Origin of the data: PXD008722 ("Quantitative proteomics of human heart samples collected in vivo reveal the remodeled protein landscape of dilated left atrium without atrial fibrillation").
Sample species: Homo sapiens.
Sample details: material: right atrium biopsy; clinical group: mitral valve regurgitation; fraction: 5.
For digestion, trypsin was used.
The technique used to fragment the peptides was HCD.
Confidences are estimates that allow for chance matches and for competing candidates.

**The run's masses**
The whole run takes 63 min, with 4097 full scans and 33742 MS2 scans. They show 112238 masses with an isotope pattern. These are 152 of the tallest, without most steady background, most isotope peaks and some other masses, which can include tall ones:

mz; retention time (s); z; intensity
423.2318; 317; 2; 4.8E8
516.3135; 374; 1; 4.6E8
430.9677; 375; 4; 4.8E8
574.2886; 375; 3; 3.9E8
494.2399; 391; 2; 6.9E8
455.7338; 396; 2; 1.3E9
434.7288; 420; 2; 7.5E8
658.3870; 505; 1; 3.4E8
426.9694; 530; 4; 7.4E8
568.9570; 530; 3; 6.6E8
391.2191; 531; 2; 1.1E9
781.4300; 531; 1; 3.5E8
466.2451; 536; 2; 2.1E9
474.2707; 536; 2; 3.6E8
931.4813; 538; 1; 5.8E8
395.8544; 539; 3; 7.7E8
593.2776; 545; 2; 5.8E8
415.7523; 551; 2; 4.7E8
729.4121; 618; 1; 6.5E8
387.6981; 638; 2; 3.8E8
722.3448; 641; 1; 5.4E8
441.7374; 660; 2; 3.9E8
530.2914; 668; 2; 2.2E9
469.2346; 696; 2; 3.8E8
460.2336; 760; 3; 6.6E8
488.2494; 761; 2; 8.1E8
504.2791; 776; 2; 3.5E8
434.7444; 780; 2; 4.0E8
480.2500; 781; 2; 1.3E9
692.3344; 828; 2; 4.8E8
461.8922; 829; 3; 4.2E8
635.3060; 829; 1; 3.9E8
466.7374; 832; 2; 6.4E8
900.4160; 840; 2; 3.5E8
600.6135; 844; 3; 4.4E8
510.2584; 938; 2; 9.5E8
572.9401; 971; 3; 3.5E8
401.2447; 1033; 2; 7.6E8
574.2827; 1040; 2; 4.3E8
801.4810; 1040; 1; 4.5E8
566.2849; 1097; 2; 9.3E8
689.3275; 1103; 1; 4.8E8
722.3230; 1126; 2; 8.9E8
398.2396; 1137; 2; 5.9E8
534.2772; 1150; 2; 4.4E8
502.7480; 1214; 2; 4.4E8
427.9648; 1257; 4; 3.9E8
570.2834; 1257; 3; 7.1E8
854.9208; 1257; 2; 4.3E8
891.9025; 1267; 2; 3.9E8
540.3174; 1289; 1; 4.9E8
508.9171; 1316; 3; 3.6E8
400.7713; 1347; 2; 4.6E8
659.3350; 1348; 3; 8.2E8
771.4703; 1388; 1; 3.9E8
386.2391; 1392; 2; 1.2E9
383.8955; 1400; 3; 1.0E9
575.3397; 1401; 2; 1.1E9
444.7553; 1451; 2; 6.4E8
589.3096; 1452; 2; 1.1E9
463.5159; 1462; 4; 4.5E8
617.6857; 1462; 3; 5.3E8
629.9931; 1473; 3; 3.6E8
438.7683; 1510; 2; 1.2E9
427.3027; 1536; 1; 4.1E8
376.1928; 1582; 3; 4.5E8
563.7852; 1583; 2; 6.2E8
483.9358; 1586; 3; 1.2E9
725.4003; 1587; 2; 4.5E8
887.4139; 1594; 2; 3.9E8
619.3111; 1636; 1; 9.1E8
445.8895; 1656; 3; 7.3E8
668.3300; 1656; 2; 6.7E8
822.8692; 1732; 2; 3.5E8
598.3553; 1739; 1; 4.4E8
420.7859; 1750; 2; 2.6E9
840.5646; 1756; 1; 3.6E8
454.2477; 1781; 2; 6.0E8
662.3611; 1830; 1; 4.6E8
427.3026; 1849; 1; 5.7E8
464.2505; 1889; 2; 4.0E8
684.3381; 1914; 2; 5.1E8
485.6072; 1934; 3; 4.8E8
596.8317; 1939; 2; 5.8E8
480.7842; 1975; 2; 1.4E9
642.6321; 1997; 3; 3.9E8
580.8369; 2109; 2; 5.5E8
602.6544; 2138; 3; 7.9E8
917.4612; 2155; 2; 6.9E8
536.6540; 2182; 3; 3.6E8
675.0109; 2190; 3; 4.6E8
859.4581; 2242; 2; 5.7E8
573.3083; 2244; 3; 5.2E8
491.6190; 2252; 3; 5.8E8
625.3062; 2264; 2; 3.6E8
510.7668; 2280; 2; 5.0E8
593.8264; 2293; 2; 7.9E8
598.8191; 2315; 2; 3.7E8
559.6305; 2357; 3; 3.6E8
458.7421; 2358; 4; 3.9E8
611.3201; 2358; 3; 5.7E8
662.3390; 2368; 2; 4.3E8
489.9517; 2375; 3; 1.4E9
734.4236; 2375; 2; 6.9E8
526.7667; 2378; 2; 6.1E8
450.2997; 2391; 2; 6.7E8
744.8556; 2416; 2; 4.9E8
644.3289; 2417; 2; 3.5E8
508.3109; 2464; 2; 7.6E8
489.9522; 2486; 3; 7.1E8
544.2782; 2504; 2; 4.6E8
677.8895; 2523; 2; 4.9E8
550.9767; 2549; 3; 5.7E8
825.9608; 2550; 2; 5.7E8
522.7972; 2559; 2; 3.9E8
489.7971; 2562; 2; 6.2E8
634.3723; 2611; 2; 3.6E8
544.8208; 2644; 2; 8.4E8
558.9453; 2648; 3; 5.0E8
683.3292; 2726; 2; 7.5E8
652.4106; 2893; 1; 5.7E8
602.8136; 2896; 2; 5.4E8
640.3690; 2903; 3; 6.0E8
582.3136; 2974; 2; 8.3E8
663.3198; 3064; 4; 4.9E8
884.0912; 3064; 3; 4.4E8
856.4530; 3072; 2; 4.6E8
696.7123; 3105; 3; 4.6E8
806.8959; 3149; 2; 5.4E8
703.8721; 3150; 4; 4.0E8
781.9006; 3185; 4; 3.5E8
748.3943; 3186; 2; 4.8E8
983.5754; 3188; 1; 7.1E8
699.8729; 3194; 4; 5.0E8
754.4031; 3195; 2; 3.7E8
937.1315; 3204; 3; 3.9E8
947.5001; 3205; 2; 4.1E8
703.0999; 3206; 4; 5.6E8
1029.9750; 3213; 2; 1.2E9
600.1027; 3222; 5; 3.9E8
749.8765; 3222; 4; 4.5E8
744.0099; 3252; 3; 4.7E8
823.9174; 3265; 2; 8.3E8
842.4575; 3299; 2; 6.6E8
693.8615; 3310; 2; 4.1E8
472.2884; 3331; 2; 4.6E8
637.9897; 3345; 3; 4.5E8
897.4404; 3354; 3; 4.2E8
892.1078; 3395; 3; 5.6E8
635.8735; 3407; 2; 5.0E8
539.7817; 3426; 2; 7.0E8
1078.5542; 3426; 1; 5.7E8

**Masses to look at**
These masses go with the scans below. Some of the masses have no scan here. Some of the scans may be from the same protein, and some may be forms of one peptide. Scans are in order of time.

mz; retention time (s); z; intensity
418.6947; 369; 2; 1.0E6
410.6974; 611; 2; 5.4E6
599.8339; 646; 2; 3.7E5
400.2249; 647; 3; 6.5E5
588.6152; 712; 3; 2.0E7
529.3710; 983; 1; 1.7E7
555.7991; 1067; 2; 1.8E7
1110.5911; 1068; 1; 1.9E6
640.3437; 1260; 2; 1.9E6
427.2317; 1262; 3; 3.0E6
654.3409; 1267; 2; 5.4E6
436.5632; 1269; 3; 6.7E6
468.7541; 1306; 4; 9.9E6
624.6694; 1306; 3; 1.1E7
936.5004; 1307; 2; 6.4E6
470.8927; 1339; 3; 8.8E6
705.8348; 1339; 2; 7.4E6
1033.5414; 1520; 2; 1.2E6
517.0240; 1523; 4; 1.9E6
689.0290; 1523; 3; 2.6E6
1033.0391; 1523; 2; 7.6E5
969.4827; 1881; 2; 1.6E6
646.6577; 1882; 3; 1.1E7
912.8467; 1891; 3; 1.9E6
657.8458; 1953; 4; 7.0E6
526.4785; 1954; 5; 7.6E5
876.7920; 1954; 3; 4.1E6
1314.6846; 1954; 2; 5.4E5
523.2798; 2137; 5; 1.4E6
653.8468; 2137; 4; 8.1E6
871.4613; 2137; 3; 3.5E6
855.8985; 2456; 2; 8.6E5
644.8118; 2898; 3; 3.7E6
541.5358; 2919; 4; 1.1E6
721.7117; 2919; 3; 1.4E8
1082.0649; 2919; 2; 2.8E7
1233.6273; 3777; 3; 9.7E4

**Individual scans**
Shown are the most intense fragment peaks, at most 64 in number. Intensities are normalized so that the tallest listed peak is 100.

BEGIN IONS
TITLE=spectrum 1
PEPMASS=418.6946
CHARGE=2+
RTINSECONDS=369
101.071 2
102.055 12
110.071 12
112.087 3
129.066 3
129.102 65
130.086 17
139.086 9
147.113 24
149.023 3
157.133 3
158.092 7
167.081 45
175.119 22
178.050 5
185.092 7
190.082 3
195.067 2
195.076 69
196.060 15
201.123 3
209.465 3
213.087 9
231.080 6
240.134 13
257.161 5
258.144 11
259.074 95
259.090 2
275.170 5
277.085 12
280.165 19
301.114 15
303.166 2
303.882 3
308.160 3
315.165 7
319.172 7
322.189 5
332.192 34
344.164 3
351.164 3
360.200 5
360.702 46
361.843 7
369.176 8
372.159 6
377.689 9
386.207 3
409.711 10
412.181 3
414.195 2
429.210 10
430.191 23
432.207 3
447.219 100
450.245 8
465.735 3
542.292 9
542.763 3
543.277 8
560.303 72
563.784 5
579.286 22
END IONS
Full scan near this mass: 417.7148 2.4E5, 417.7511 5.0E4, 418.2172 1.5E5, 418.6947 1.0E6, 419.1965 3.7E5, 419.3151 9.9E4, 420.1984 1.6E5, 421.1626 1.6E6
Shortlist:
- M[+15.9949]ELDGQK, 50%
- M[+15.9949]EIDGQK, 50%
I/L variants: identical fragment masses.
Protein: SWI/SNF-related matrix-associated actin-dependent regulator of chromatin subfamily B member 1 (SMARCB1, Q12824) (or a close relative)
Fragment annotation for the first candidate: immonium Q at 101.071, immonium E at 102.055, y1-H2O at 129.102, y1-NH3 at 130.086, y1 at 147.113, b2-CH4SO at 213.087, y2-H2O at 257.161, y2-NH3 at 258.144, b2-H2O at 259.074, y2 at 275.170, b2 at 277.085, int(DGQ) at 301.114, y3-NH3 at 315.165, y3 at 332.192, b3-H2O at 372.159, int(LDGQ) at 414.195, y4-H2O at 429.210, y4-NH3 at 430.191, y4 at 447.219, y5-H2O at 542.292, y5-NH3 at 543.277, y5 at 560.303

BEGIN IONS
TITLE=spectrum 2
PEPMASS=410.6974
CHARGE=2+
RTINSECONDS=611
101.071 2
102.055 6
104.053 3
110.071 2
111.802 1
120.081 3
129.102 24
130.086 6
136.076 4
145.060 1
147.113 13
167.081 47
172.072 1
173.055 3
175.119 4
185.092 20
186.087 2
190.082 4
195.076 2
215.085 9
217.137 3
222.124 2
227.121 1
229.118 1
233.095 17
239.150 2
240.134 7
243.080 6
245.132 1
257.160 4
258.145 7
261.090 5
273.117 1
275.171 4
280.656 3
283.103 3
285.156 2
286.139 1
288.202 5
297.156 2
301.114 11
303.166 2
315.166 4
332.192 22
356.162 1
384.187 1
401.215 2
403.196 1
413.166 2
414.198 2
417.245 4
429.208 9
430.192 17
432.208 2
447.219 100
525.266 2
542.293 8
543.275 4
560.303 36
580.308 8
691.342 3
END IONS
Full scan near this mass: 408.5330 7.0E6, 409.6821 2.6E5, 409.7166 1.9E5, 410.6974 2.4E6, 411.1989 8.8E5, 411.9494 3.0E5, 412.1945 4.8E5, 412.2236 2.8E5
Shortlist:
- MELDGQK, 45%
- MEIDGQK, 45%
- EMLDGQK, 10%
Protein: SWI/SNF-related matrix-associated actin-dependent regulator of chromatin subfamily B member 1 (SMARCB1, Q12824) (or a close relative)
Fragment annotation for the first candidate: immonium Q at 101.071, immonium E at 102.055, immonium M at 104.053, y1-H2O at 129.102, y1-NH3 at 130.086, int(DG-CO) at 145.060, y1 at 147.113, int(DG) at 173.055, int(GQ) at 186.087, int(LD) at 229.118, a2 at 233.095, b2-H2O at 243.080, y2-H2O at 257.160, y2-NH3 at 258.145, b2 at 261.090, y2 at 275.171, y5 2+ at 280.656, int(LDG) at 286.139, int(DGQ) at 301.114, y3-NH3 at 315.166, y3 at 332.192, b3-H2O at 356.162, int(LDGQ) at 414.198, y4-H2O at 429.208, y4-NH3 at 430.192, y4 at 447.219, y5-H2O at 542.293, y5-NH3 at 543.275, y5 at 560.303

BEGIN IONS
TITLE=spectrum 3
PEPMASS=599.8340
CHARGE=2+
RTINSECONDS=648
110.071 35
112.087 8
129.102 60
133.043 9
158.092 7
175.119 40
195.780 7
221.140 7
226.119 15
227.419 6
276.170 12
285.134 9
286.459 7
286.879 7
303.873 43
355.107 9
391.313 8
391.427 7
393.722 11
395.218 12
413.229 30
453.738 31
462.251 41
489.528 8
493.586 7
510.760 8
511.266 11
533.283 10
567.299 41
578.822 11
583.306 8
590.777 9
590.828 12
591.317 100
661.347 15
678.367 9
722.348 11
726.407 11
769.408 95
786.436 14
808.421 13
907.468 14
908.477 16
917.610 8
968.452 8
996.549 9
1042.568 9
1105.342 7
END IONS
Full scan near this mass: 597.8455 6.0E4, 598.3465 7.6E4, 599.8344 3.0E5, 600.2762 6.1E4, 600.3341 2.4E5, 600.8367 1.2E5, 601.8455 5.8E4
Shortlist:
- KFHPRPNFR, 95%
Protein: Filamin-C (FLNC, Q14315)
Fragment annotation: immonium H at 110.071, immonium R-NH3 at 112.087, y1-NH3 at 158.092, y1 at 175.119, b2 at 276.170, int(FH) at 285.134, y6 2+ at 393.722, b3-H2O at 395.218, b3 at 413.229, y7-NH3 2+ at 453.738, y7 2+ at 462.251, y4 at 533.283, p-H2O 2+ at 590.828, p-NH3 2+ at 591.317, y6-NH3 at 769.408, y6 at 786.436

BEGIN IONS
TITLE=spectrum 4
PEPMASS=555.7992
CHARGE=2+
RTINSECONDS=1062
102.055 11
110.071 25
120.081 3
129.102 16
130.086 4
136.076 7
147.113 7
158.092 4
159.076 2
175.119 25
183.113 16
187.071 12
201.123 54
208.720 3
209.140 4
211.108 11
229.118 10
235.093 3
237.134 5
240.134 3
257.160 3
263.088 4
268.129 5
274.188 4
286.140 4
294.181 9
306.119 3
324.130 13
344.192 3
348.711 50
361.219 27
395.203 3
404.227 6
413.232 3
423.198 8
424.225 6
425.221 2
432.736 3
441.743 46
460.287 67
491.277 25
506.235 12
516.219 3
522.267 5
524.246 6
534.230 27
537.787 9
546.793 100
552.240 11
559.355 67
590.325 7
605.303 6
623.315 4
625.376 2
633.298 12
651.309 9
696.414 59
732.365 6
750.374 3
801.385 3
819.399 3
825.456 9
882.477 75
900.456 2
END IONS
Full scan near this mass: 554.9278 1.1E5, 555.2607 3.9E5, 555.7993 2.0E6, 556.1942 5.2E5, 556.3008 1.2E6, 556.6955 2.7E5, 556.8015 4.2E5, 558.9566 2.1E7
Shortlist:
- EVGEHVVSVR, 99%
Protein: Filamin-C (FLNC, Q14315)
Fragment annotation: a1 at 102.055, immonium H at 110.071, y1-NH3 at 158.092, int(GE-CO) at 159.076, y1 at 175.119, int(GE) at 187.071, a2 at 201.123, int(HV-CO) at 209.140, b2-H2O at 211.108, b2 at 229.118, int(HV) at 237.134, y2-NH3 at 257.160, b3-H2O at 268.129, y2 at 274.188, b3 at 286.140, int(GEH-H2O) at 306.119, int(GEH) at 324.130, y3-NH3 at 344.192, y6 2+ at 348.711, y3 at 361.219, y7-H2O 2+ at 404.227, y7 2+ at 413.232, int(VGEH) at 423.198, y8-H2O 2+ at 432.736, y8 2+ at 441.743, y4 at 460.287, y9 2+ at 491.277, a5 at 524.246, b5-H2O at 534.230, p-H2O 2+ at 546.793, b5 at 552.240, y5 at 559.355, a6 at 623.315, b6-H2O at 633.298, b6 at 651.309, y6 at 696.414, b7-H2O at 732.365, b7 at 750.374, b8-H2O at 819.399, y7 at 825.456, y8 at 882.477

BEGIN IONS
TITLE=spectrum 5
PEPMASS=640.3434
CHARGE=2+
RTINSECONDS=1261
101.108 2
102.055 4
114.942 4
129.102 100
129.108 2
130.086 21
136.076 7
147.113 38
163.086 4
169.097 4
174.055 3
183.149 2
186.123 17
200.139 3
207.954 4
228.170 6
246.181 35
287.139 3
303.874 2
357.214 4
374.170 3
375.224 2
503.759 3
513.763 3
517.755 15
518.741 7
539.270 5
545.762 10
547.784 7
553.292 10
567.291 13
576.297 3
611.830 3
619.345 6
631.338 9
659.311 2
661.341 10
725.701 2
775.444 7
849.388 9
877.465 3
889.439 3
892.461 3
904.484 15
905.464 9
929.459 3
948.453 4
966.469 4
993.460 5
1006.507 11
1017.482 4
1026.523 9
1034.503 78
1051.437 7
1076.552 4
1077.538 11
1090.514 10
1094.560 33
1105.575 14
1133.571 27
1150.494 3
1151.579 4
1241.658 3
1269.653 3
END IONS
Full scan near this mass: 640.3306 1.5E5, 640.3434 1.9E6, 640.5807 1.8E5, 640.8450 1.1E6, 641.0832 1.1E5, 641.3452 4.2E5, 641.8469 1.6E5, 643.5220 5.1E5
Shortlist:
- GKW[+3.9949]ERPFEVK, 90%
Protein: Alpha-1-antitrypsin (SERPINA1, P01009)
Fragment annotation: immonium K at 101.108, immonium E at 102.055, y1-H2O at 129.102, y1-NH3 at 130.086, y1 at 147.113, b2-NH3 at 169.097, b2 at 186.123, y2-H2O at 228.170, y2 at 246.181, y3-H2O at 357.214, int(PFE) at 374.170, y3 at 375.224, b8 2+ at 517.755, y8-NH3 2+ at 539.270, y8 2+ at 547.784, b9 2+ at 567.291, y9 2+ at 611.830, y5 at 619.345, p-H2O 2+ at 631.338, b5 at 661.341, y6 at 775.444, a7 at 877.465, y7 at 904.484, b7 at 905.464, a8 at 1006.507, b8-NH3 at 1017.482, b8 at 1034.503, y8-H2O at 1076.552, y8-NH3 at 1077.538, y8 at 1094.560, a9 at 1105.575, b9 at 1133.571

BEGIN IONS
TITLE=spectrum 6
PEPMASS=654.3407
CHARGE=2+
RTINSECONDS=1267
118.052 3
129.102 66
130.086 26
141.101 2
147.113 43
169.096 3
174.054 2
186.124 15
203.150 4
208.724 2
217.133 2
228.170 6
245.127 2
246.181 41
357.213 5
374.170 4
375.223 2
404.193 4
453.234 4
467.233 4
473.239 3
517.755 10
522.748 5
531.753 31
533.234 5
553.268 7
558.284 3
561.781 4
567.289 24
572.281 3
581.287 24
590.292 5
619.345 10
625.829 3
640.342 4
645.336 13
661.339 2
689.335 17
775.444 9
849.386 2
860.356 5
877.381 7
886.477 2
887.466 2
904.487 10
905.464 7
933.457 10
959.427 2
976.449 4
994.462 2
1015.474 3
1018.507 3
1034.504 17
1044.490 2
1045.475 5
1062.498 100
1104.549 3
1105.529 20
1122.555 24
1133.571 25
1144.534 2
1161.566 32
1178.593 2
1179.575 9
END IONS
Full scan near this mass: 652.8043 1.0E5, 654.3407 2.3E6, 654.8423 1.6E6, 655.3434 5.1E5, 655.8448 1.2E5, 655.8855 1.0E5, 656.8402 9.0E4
Relative to scan 5, this peptide measures about 27.99 Da heavier. Recurring here: that scan's b2, y1, y2, y3, y5, y6 and y7. Shifted by that mass, divided by the ion's charge: that scan's b5 to 689.335, b7 to 933.457, b8 to 1062.498, b8 2+ to 531.753, b9 to 1161.566.
Shortlist:
- GKW[+31.9898]ERPFEVK, 90%
Protein: Alpha-1-antitrypsin (SERPINA1, P01009)
Fragment annotation: y1-H2O at 129.102, y1-NH3 at 130.086, y1 at 147.113, b2-NH3 at 169.096, b2 at 186.124, int(PF-CO) at 217.133, y2-H2O at 228.170, int(PF) at 245.127, y2 at 246.181, y3-H2O at 357.213, int(PFE) at 374.170, y3 at 375.223, b3 at 404.193, b7 2+ at 467.233, int(PFEV) at 473.239, b8-H2O 2+ at 522.748, b8 2+ at 531.753, b4 at 533.234, y8-NH3 2+ at 553.268, y8 2+ at 561.781, b9-H2O 2+ at 572.281, b9 2+ at 581.287, y5 at 619.345, y9 2+ at 625.829, p-H2O 2+ at 645.336, a5 at 661.339, b5 at 689.335, y6 at 775.444, y7-H2O at 886.477, y7-NH3 at 887.466, y7 at 904.487, a7 at 905.464, b7 at 933.457, a8 at 1034.504, b8-H2O at 1044.490, b8-NH3 at 1045.475, b8 at 1062.498, y8-H2O at 1104.549, y8-NH3 at 1105.529, y8 at 1122.555, a9 at 1133.571, b9-NH3 at 1144.534, b9 at 1161.566

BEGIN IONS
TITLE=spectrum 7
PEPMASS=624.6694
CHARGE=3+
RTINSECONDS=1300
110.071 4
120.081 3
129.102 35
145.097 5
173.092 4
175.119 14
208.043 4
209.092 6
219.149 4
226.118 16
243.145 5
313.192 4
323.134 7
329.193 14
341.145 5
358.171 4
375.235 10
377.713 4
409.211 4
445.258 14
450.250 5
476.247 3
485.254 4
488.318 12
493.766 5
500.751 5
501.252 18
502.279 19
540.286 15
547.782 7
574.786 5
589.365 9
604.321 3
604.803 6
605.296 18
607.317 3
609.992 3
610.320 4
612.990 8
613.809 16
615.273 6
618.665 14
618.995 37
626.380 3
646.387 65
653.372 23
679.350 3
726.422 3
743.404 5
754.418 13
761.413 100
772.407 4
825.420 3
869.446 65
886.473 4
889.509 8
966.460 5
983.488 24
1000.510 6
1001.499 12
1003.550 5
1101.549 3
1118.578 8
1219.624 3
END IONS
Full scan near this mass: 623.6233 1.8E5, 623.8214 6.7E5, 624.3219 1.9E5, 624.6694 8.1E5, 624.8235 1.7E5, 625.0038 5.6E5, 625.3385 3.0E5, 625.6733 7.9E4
Shortlist:
- TARPNITDNKDGTITVR, 99%
Protein: Filamin-C (FLNC, Q14315)
Fragment annotation: a2 at 145.097, b2 at 173.092, y1 at 175.119, int(NK) at 243.145, b3 at 329.193, int(DNK) at 358.171, y3 at 375.235, b7 2+ at 377.713, y8 2+ at 445.258, y4 at 488.318, y9-NH3 2+ at 493.766, y9 2+ at 502.279, b5 at 540.286, b10-NH3 2+ at 547.782, y5 at 589.365, b11-H2O 2+ at 604.803, b11-NH3 2+ at 605.296, y11 2+ at 610.320, b11 2+ at 613.809, p-H2O 3+ at 618.665, p-NH3 3+ at 618.995, y6 at 646.387, b6 at 653.372, a7 at 726.422, y7-H2O at 743.404, b7 at 754.418, y7 at 761.413, y14 2+ at 772.407, b8 at 869.446, y8 at 889.509, b9-NH3 at 966.460, b9 at 983.488, y9 at 1003.550, y10-NH3 at 1101.549, y10 at 1118.578, y11 at 1219.624

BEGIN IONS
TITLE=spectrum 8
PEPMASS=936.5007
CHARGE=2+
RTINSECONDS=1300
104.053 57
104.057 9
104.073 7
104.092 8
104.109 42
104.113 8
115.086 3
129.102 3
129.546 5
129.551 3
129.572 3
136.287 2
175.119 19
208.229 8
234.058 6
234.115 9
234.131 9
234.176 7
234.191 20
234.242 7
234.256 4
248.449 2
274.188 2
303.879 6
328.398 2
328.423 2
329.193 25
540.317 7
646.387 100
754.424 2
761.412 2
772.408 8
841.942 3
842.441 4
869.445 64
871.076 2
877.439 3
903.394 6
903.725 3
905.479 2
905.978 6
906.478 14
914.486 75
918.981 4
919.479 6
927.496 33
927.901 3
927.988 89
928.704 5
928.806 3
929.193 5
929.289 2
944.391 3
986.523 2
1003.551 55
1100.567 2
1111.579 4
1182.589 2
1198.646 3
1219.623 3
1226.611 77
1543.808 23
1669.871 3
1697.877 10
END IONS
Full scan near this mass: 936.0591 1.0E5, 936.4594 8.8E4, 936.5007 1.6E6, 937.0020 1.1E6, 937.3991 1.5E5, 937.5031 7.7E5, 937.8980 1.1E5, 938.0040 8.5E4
Same neutral mass as scan 7, at another charge and at about the same time. The peaks in common include scan 7's b7, b8, y1, y6, y7, y9, y11 and y14 2+.
Shortlist:
- TARPNITDNKDGTITVR, 99%
Protein: Filamin-C (FLNC, Q14315)
Fragment annotation: y1 at 175.119, y2 at 274.188, b3 at 329.193, y6 at 646.387, b7 at 754.424, y7 at 761.412, y14 2+ at 772.408, y15-NH3 2+ at 841.942, y15-NH3 2+ isotope at 842.441, b8 at 869.445, p-H2O 2+ at 927.496, p-NH3 2+ at 927.988, y9-NH3 at 986.523, y9 at 1003.551, y10-H2O at 1100.567, b10 at 1111.579, y11 at 1219.623, b11 at 1226.611, y14 at 1543.808, b16 at 1697.877

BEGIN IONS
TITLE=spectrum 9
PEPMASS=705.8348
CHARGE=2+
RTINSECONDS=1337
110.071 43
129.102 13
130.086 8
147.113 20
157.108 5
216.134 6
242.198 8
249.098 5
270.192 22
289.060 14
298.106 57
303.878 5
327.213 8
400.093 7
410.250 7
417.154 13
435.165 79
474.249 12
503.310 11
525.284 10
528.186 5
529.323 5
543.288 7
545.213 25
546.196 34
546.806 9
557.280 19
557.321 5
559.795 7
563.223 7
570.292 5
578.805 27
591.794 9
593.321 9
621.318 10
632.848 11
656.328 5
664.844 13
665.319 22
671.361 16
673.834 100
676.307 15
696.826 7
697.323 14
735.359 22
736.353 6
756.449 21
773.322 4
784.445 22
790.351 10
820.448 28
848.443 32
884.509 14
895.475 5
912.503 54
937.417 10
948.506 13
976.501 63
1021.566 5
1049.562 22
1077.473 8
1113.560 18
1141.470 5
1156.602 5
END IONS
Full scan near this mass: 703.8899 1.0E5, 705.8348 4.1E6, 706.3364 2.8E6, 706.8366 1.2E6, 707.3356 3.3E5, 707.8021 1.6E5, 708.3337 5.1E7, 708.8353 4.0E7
Shortlist:
- RLGM[+15.9949]FNIQHC[+47.9847]K, 90%
Protein: Alpha-1-antitrypsin (SERPINA1, P01009)
Fragment annotation: immonium H at 110.071, y1-H2O at 129.102, y1-NH3 at 130.086, y1 at 147.113, a2 at 242.198, b2 at 270.192, int(HC[+47.9847]) at 289.060, y2 at 298.106, b3 at 327.213, b4-CH4SO at 410.250, y3-H2O at 417.154, y3 at 435.165, b4 at 474.249, y4-H2O at 545.213, y4-NH3 at 546.196, b9 2+ at 557.280, b5-CH4SO at 557.321, y4 at 563.223, a5 at 593.321, b5 at 621.318, b6-CH4SO at 671.361, p-CH4SO 2+ at 673.834, y5 at 676.307, p-H2O 2+ at 696.826, p-NH3 2+ at 697.323, b6 at 735.359, y6-NH3 at 773.322, b7-CH4SO at 784.445, y6 at 790.351, a7 at 820.448, b7 at 848.443, b8-CH4SO at 912.503, y7 at 937.417, a8 at 948.506, b8 at 976.501, b9-CH4SO at 1049.562, y9-CH4SO at 1077.473, b9 at 1113.560, y9 at 1141.470

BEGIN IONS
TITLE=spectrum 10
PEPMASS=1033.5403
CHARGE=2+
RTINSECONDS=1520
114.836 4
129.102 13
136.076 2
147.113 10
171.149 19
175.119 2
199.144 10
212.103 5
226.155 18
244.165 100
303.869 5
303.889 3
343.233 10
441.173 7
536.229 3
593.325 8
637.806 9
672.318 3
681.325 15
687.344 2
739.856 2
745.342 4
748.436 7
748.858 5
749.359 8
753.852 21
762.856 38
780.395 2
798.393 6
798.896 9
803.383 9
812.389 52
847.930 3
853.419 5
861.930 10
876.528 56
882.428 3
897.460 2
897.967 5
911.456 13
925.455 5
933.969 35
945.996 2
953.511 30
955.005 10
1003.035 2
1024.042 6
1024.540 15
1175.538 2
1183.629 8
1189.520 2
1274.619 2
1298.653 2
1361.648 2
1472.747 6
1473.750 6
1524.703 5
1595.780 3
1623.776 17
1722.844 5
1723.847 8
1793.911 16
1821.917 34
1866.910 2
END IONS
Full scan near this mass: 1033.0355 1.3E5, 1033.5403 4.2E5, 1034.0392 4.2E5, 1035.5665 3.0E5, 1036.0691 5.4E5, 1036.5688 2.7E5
Shortlist:
- VVPNNDKDRTYAVSYVPK isolated at M+1, 99%
Protein: Filamin-C (FLNC, Q14315)
Fragment annotation: y1-H2O at 129.102, immonium Y at 136.076, y1 at 147.113, a2 at 171.149, b2 at 199.144, int(PN) at 212.103, y2-H2O at 226.155, y2 at 244.165, y3 at 343.233, int(PNND) at 441.173, y5 at 593.325, b12 2+ at 687.344, b14 2+ at 780.395, b15-NH3 2+ at 853.419, b15 2+ at 861.930, b8 at 882.428, b16 2+ at 911.456, y16-NH3 2+ at 925.455, y16 2+ at 933.969, p-H2O 2+ at 1024.042, p-NH3 2+ at 1024.540, y10 at 1183.629, y11 at 1298.653, b13 at 1472.747, b13 isotope at 1473.750, b15 at 1722.844, b15 isotope at 1723.847, a16 at 1793.911, b16 at 1821.917, y16 at 1866.910

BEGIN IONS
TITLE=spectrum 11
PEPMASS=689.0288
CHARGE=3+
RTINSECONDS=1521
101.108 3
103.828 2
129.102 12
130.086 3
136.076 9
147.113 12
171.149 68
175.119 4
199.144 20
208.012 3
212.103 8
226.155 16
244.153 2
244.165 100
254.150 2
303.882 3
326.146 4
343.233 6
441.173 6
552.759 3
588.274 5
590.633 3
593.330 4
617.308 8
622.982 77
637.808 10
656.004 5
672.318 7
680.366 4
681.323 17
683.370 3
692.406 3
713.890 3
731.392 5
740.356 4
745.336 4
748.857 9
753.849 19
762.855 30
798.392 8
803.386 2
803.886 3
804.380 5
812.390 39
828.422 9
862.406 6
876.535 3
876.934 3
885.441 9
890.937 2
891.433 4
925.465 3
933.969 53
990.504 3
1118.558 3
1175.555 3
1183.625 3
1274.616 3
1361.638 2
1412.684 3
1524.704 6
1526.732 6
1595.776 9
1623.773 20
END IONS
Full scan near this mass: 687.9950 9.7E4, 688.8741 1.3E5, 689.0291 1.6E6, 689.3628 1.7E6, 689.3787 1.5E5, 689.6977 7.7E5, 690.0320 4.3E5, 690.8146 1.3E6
Shortlist:
- VVPNNDKDRTYAVSYVPK, 99%
Protein: Filamin-C (FLNC, Q14315)
Fragment annotation: immonium K at 101.108, y1-H2O at 129.102, y1-NH3 at 130.086, immonium Y at 136.076, y1 at 147.113, a2 at 171.149, b2 at 199.144, int(PN) at 212.103, y2-H2O at 226.155, y2 at 244.165, int(PNN) at 326.146, y3 at 343.233, int(PNND) at 441.173, y15 3+ at 590.633, y5 at 593.330, y16 3+ at 622.982, y17 3+ at 656.004, y6 at 692.406, y12 2+ at 713.890, y14 2+ at 828.422, y15-NH3 2+ at 876.934, y15 2+ at 885.441, y16-NH3 2+ at 925.465, y16 2+ at 933.969

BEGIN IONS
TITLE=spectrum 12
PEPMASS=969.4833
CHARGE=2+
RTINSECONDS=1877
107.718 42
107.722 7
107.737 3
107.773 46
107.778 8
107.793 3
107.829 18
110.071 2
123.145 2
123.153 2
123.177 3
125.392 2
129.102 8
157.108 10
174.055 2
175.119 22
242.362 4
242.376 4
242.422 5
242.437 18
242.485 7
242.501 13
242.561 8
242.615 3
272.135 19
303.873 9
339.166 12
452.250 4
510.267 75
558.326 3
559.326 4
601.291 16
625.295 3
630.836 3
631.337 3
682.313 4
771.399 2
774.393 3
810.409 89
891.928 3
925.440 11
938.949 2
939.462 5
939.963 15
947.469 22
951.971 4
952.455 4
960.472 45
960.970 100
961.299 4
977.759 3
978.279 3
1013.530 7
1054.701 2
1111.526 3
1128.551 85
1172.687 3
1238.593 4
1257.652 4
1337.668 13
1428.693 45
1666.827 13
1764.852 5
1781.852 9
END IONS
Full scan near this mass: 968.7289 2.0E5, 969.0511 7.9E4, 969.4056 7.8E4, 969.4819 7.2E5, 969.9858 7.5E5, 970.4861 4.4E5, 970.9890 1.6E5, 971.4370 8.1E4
Shortlist:
- RDTVEVALEDKGDSTFR, 99%
Protein: Filamin-C (FLNC, Q14315)
Fragment annotation: y1-H2O at 157.108, y1 at 175.119, b2 at 272.135, y4 at 510.267, b5 at 601.291, y5 at 625.295, y6 at 682.313, b7 at 771.399, y14-H2O 2+ at 774.393, y7 at 810.409, y8 at 925.440, p-H2O 2+ at 960.472, p-NH3 2+ at 960.970, b9 at 1013.530, b10-NH3 at 1111.526, b10 at 1128.551, y11 at 1238.593, y12 at 1337.668, b13 at 1428.693, y15 at 1666.827, y16 at 1781.852

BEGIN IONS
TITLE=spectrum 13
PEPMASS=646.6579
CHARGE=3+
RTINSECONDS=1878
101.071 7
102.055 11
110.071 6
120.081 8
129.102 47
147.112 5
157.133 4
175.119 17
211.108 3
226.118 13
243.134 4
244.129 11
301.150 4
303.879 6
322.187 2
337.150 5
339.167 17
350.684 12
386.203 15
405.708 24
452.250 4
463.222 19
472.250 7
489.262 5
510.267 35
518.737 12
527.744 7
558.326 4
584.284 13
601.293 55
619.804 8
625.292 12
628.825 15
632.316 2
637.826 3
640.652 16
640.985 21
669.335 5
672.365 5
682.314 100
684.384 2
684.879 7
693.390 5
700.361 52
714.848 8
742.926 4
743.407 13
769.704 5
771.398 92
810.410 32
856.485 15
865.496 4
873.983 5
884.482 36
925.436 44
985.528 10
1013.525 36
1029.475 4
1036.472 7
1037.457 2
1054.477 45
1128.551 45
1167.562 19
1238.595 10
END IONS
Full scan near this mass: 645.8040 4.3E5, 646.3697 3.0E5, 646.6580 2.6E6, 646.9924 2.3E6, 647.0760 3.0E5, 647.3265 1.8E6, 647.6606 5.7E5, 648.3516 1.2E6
The same neutral mass as scan 12, in a different charge state and at about the same time. Recurring here: scan 12's b10, y1, y4, y5, y6, y7, y8 and y11.
Shortlist:
- RDTVEVALEDKGDSTFR, 99%
Protein: Filamin-C (FLNC, Q14315)
Fragment annotation: immonium E at 102.055, immonium F at 120.081, y1 at 175.119, int(LE) at 243.134, int(DK) at 244.129, b5 2+ at 301.150, y2 at 322.187, b6 2+ at 350.684, b7 2+ at 386.203, y7 2+ at 405.708, y8 2+ at 463.222, b4 at 472.250, y4 at 510.267, y9-H2O 2+ at 518.737, y9 2+ at 527.744, y10 2+ at 584.284, b5 at 601.293, y11 2+ at 619.804, y5 at 625.292, b11 2+ at 628.825, p-H2O 3+ at 640.652, p-NH3 3+ at 640.985, y12 2+ at 669.335, a6 at 672.365, y6 at 682.314, b6 at 700.361, b13 2+ at 714.848, a7 at 743.407, b7 at 771.398, y7 at 810.410, a8 at 856.485, b8 at 884.482, y8 at 925.436, a9 at 985.528, b9 at 1013.525, y9-H2O at 1036.472, y9-NH3 at 1037.457, y9 at 1054.477, b10 at 1128.551, y10 at 1167.562, y11 at 1238.595

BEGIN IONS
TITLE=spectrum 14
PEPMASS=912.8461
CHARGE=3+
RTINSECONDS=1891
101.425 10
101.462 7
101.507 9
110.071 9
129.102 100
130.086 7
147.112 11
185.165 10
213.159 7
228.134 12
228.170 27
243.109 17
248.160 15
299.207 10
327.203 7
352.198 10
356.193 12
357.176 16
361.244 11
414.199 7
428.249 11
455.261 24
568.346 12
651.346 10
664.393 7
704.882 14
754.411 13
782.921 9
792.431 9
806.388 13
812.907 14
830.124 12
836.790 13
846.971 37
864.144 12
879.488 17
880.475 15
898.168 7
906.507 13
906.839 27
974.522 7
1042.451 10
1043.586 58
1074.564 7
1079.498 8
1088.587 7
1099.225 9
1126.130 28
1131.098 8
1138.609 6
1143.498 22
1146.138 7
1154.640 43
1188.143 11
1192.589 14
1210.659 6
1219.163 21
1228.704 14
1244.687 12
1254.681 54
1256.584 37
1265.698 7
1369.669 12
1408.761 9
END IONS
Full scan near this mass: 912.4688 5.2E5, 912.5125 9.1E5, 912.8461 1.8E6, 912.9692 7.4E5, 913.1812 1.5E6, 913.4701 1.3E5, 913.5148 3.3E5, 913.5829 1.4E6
Shortlist:
- VKAEGPGLNRTGVEVGKPTHFTVLTK isolated at M+1, 90%
Protein: Filamin-C (FLNC, Q14315)
Fragment annotation: immonium H at 110.071, y1-H2O at 129.102, y1-NH3 at 130.086, y1 at 147.112, int(VL-CO) at 185.165, int(VL) at 213.159, int(LN) at 228.134, b2 at 228.170, y2 at 248.160, b3 at 299.207, int(KPT) at 327.203, y3 at 361.244, b4 at 428.249, y12 2+ at 664.393, b14 2+ at 704.882, b15 2+ at 754.411, b16 2+ at 782.921, y24 3+ at 836.790, b17 2+ at 846.971, y25 3+ at 879.488, p-H2O 3+ at 906.507, p-NH3 3+ at 906.839, y9 at 1043.586, y21 2+ at 1126.130, b22 2+ at 1138.609, y22-NH3 2+ at 1146.138, y22 2+ at 1154.640, b23 2+ at 1188.143, y23-NH3 2+ at 1210.659, y23 2+ at 1219.163, y11 at 1228.704, b24 2+ at 1244.687, y24 2+ at 1254.681, b14 at 1408.761

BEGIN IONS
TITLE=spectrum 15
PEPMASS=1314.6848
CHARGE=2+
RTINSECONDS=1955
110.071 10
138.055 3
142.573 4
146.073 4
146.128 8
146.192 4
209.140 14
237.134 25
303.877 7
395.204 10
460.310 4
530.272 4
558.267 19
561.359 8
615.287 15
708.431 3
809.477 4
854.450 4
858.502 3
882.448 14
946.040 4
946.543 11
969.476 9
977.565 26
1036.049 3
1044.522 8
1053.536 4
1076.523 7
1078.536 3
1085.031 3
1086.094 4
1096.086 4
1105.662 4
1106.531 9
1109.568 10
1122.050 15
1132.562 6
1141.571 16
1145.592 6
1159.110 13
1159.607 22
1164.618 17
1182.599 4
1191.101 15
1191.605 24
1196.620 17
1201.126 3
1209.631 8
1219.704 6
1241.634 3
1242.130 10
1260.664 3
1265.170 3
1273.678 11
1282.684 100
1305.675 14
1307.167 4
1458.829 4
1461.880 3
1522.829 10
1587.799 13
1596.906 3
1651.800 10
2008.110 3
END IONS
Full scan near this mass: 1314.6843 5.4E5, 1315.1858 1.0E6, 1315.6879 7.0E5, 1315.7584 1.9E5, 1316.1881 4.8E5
Shortlist:
- HVSAYGPGLSHGM[+15.9949]VNKPATFTIVTK, 99%
Protein: Filamin-C (FLNC, Q14315)
Fragment annotation: immonium H at 110.071, a2 at 209.140, b2 at 237.134, b4 at 395.204, y4 at 460.310, a5 at 530.272, b5 at 558.267, y5 at 561.359, b6 at 615.287, y6 at 708.431, y7 at 809.477, a9 at 854.450, b9 at 882.448, b10 at 969.476, y9 at 977.565, y20 2+ at 1036.049, b21-NH3 2+ at 1076.523, a11 at 1078.536, b21 2+ at 1085.031, y10 at 1105.662, b11 at 1106.531, b22-H2O 2+ at 1132.562, b22 2+ at 1141.571, y23-CH4SO 2+ at 1164.618, b23-NH3 2+ at 1182.599, b23 2+ at 1191.101, b23 2+ isotope at 1191.605, y23 2+ at 1196.620, y11 at 1219.704, b24 2+ at 1241.634, p-CH4SO 2+ at 1282.684, p-H2O 2+ at 1305.675, y14-CH4SO at 1458.829, y14 at 1522.829, b16-CH4SO at 1587.799, b16 at 1651.800

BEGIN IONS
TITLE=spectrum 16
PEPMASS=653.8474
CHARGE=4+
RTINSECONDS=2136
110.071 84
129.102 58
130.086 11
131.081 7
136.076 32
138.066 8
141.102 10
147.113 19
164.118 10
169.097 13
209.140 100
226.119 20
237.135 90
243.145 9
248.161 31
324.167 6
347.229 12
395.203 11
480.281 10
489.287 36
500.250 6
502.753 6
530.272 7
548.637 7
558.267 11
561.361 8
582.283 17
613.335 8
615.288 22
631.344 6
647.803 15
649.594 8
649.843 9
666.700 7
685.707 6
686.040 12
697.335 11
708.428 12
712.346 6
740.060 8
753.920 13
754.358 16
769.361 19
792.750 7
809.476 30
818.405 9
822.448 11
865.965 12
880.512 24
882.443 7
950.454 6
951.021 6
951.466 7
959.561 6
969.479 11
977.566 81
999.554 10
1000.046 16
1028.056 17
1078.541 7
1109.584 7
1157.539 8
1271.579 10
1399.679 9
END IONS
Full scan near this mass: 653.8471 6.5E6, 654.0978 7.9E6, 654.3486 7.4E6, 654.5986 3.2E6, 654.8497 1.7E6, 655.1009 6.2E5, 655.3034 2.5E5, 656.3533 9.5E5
Compared with scan 15, the neutral mass is about 15.99 Da lighter. Recurring here: scan 15's b5, b6, b9, b10, y5, y6, y7 and y9. Shifted by that mass, divided by the ion's charge: scan 15's y20 2+ to 1028.056.
Shortlist:
- HVSAYGPGLSHGMVNKPATFTIVTK, 99%
Protein: Filamin-C (FLNC, Q14315)
Fragment annotation: immonium H at 110.071, y1-H2O at 129.102, y1-NH3 at 130.086, immonium Y at 136.076, int(PA-CO) at 141.102, y1 at 147.113, int(PA) at 169.097, a2 at 209.140, b2 at 237.135, int(NK) at 243.145, y2 at 248.161, b3 at 324.167, y3 at 347.229, b4 at 395.203, y9-H2O 2+ at 480.281, y9 2+ at 489.287, a5 at 530.272, y15 3+ at 548.637, b5 at 558.267, y5 at 561.361, b12 2+ at 582.283, b6 at 615.288, int(PATFTI) at 631.344, b13 2+ at 647.803, p-NH3 4+ at 649.594, p-NH3 4+ isotope at 649.843, y19 3+ at 666.700, y20 3+ at 685.707, y20 3+ isotope at 686.040, b14 2+ at 697.335, y6 at 708.428, b7 at 712.346, y21 3+ at 740.060, y14 2+ at 753.920, b15 2+ at 754.358, b8 at 769.361, y23 3+ at 792.750, y7 at 809.476, b16 2+ at 818.405, y15 2+ at 822.448, y16 2+ at 865.965, y8 at 880.512, b9 at 882.443, y18 2+ at 951.021, b10-H2O at 951.466, y9-H2O at 959.561, b10 at 969.479, y9 at 977.566, y19 2+ at 999.554, y20 2+ at 1028.056, y21 2+ at 1109.584

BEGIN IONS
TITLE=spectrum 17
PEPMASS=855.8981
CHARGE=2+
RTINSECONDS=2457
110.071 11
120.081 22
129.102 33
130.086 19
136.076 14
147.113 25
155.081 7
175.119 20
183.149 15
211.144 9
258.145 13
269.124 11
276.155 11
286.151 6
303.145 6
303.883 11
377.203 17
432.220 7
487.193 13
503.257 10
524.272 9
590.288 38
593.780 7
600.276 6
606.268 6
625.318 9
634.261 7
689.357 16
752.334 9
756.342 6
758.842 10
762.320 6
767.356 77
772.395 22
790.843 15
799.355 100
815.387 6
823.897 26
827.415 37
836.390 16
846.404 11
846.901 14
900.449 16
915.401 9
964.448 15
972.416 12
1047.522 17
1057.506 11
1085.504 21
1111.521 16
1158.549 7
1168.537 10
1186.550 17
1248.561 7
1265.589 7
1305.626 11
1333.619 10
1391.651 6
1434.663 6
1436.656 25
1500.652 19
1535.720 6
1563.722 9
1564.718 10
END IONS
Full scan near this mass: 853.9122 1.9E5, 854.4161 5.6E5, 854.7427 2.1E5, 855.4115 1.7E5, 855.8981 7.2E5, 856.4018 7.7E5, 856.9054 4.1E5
Shortlist:
- IPGNW[+31.9898]FQM[+15.9949]VSAQER, 85%
- anything else, 15%
Protein: Filamin-C (FLNC, Q14315)
Fragment annotation: immonium F at 120.081, y1 at 175.119, a2 at 183.149, b2 at 211.144, int(VSA) at 258.145, int(PGN) at 269.124, y2-H2O at 286.151, y3 at 432.220, int(PGNW[+31.9898]) at 487.193, y4 at 503.257, y5 at 590.288, b5 at 600.276, int(PGNW[+31.9898]F) at 634.261, y6 at 689.357, int(PGNW[+31.9898]FQ) at 762.320, y13-CH4SO 2+ at 767.356, y7-CH4SO at 772.395, y13-NH3 2+ at 790.843, y13 2+ at 799.355, p-CH4SO 2+ at 823.897, y7 at 836.390, y8-CH4SO at 900.449, y8 at 964.448, y9-CH4SO at 1047.522, b9-CH4SO at 1057.506, y9 at 1111.521, y10-CH4SO at 1265.589, y12-CH4SO at 1436.656, y12 at 1500.652

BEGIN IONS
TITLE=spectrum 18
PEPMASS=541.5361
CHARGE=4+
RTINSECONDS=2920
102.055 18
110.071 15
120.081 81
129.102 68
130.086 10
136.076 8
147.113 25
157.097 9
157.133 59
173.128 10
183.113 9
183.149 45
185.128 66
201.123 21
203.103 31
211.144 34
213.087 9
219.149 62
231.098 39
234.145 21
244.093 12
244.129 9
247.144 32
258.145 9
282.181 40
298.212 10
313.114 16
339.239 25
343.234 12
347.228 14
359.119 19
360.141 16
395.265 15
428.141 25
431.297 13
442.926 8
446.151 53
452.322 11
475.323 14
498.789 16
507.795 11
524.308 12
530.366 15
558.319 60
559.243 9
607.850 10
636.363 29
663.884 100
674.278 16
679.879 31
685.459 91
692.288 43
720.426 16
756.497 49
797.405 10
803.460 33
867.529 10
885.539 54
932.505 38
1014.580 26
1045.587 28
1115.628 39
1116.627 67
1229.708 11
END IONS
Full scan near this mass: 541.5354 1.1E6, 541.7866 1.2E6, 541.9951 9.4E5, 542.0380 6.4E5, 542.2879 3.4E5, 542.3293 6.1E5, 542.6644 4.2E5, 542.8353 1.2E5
Shortlist:
- VFSN[+0.9840]GADLSGVTEEAPLKLSK, 90%
Protein: Alpha-1-antitrypsin (SERPINA1, P01009)
Fragment annotation: immonium E at 102.055, immonium F at 120.081, y1-H2O at 129.102, y1-NH3 at 130.086, y1 at 147.113, int(GV) at 157.097, int(LS-CO) at 173.128, int(LS-H2O) at 183.113, int(PL-CO) at 183.149, int(LS) at 201.123, int(TE-CO) at 203.103, int(PL) at 211.144, int(TE-H2O) at 213.087, a2 at 219.149, int(TE) at 231.098, y2 at 234.145, int(N[+0.9840]GA) at 244.093, int(SGV) at 244.129, b2 at 247.144, int(LSG) at 258.145, int(APL) at 282.181, int(PLK) at 339.239, y6 2+ at 343.234, y3 at 347.228, int(N[+0.9840]GAD) at 359.119, int(TEE) at 360.141, int(PLKL) at 452.322, y4 at 475.323, y9-H2O 2+ at 498.789, y9 2+ at 507.795, y10 2+ at 558.319, y11 2+ at 607.850, y12 2+ at 636.363, b7-H2O at 674.278, y13 2+ at 679.879, y6 at 685.459, b7 at 692.288, y7 at 756.497, y8-H2O at 867.529, y8 at 885.539, y9 at 1014.580, y10 at 1115.628

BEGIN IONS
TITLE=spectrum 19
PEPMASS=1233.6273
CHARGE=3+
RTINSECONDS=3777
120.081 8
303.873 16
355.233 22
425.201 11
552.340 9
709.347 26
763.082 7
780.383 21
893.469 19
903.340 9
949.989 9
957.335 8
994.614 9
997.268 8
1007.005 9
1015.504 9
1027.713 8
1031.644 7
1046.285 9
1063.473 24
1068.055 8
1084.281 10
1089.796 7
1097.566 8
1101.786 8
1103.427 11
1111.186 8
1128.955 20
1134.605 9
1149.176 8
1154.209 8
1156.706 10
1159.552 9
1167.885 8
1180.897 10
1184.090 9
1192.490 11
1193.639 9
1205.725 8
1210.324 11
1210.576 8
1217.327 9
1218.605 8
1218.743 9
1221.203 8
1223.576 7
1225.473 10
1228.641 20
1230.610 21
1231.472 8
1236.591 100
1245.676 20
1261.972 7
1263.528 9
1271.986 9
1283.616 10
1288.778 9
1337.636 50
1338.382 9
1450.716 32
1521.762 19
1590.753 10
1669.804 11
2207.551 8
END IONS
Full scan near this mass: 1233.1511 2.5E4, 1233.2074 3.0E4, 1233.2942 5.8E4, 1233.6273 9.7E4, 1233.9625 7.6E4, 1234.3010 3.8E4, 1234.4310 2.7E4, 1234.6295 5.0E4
Shortlist: none found

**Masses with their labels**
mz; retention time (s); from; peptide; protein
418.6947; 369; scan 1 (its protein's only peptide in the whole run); M[+15.9949]ELDGQK (I or L uncertain); SMARCB1 (or a close relative) (rests on one peptide)
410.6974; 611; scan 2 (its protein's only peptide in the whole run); MELDGQK (I or L uncertain); SMARCB1 (or a close relative) (rests on one peptide)
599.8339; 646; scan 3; KFHPRPNFR; FLNC
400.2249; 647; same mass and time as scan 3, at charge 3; KFHPRPNFR; FLNC
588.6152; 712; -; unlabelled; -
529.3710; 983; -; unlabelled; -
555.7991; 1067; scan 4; EVGEHVVSVR; FLNC
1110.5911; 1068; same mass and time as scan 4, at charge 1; EVGEHVVSVR; FLNC
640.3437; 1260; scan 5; GKW[+3.9949]ERPFEVK; SERPINA1
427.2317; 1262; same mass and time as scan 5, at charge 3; GKW[+3.9949]ERPFEVK; SERPINA1
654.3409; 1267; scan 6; GKW[+31.9898]ERPFEVK; SERPINA1
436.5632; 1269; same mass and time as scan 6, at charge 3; GKW[+31.9898]ERPFEVK; SERPINA1
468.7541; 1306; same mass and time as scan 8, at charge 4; TARPNITDNKDGTITVR; FLNC
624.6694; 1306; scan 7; TARPNITDNKDGTITVR; FLNC
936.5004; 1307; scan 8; TARPNITDNKDGTITVR; FLNC
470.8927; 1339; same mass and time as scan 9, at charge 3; RLGM[+15.9949]FNIQHC[+47.9847]K; SERPINA1
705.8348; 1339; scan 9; RLGM[+15.9949]FNIQHC[+47.9847]K; SERPINA1
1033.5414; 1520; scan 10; VVPNNDKDRTYAVSYVPK isolated at M+1; FLNC
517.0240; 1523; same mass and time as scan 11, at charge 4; VVPNNDKDRTYAVSYVPK; FLNC
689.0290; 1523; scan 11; VVPNNDKDRTYAVSYVPK; FLNC
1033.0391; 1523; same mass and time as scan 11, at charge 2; VVPNNDKDRTYAVSYVPK; FLNC
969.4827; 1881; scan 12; RDTVEVALEDKGDSTFR; FLNC
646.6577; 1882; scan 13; RDTVEVALEDKGDSTFR; FLNC
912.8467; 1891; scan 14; VKAEGPGLNRTGVEVGKPTHFTVLTK isolated at M+1; FLNC
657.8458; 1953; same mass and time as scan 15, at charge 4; HVSAYGPGLSHGM[+15.9949]VNKPATFTIVTK; FLNC
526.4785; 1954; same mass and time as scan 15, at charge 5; HVSAYGPGLSHGM[+15.9949]VNKPATFTIVTK; FLNC
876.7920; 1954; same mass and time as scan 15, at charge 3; HVSAYGPGLSHGM[+15.9949]VNKPATFTIVTK; FLNC
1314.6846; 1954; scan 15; HVSAYGPGLSHGM[+15.9949]VNKPATFTIVTK; FLNC
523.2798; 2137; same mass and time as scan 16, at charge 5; HVSAYGPGLSHGMVNKPATFTIVTK; FLNC
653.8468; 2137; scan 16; HVSAYGPGLSHGMVNKPATFTIVTK; FLNC
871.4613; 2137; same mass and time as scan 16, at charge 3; HVSAYGPGLSHGMVNKPATFTIVTK; FLNC
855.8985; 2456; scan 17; IPGNW[+31.9898]FQM[+15.9949]VSAQER; FLNC
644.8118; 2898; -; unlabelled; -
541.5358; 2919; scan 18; VFSN[+0.9840]GADLSGVTEEAPLKLSK; SERPINA1
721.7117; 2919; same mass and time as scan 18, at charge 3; VFSN[+0.9840]GADLSGVTEEAPLKLSK; SERPINA1
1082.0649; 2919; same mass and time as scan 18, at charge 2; VFSN[+0.9840]GADLSGVTEEAPLKLSK; SERPINA1
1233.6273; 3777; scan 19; unlabelled; -

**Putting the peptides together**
- Scans 3, 4, 7, 8, 10, 11, 12, 13, 14, 15, 16 and 17: 8 peptides of Filamin-C (FLNC, Q14315). These scans cover residues 85-93, 326-343, 421-437, 870-895, 1809-1825, 1861-1885, 2009-2018 and 2160-2173 of its 2725 residues.
- Scans 5, 6, 9 and 18: 3 peptides of Alpha-1-antitrypsin (SERPINA1, P01009). These scans cover residues 216-225, 247-257 and 335-355 of its 418 residues.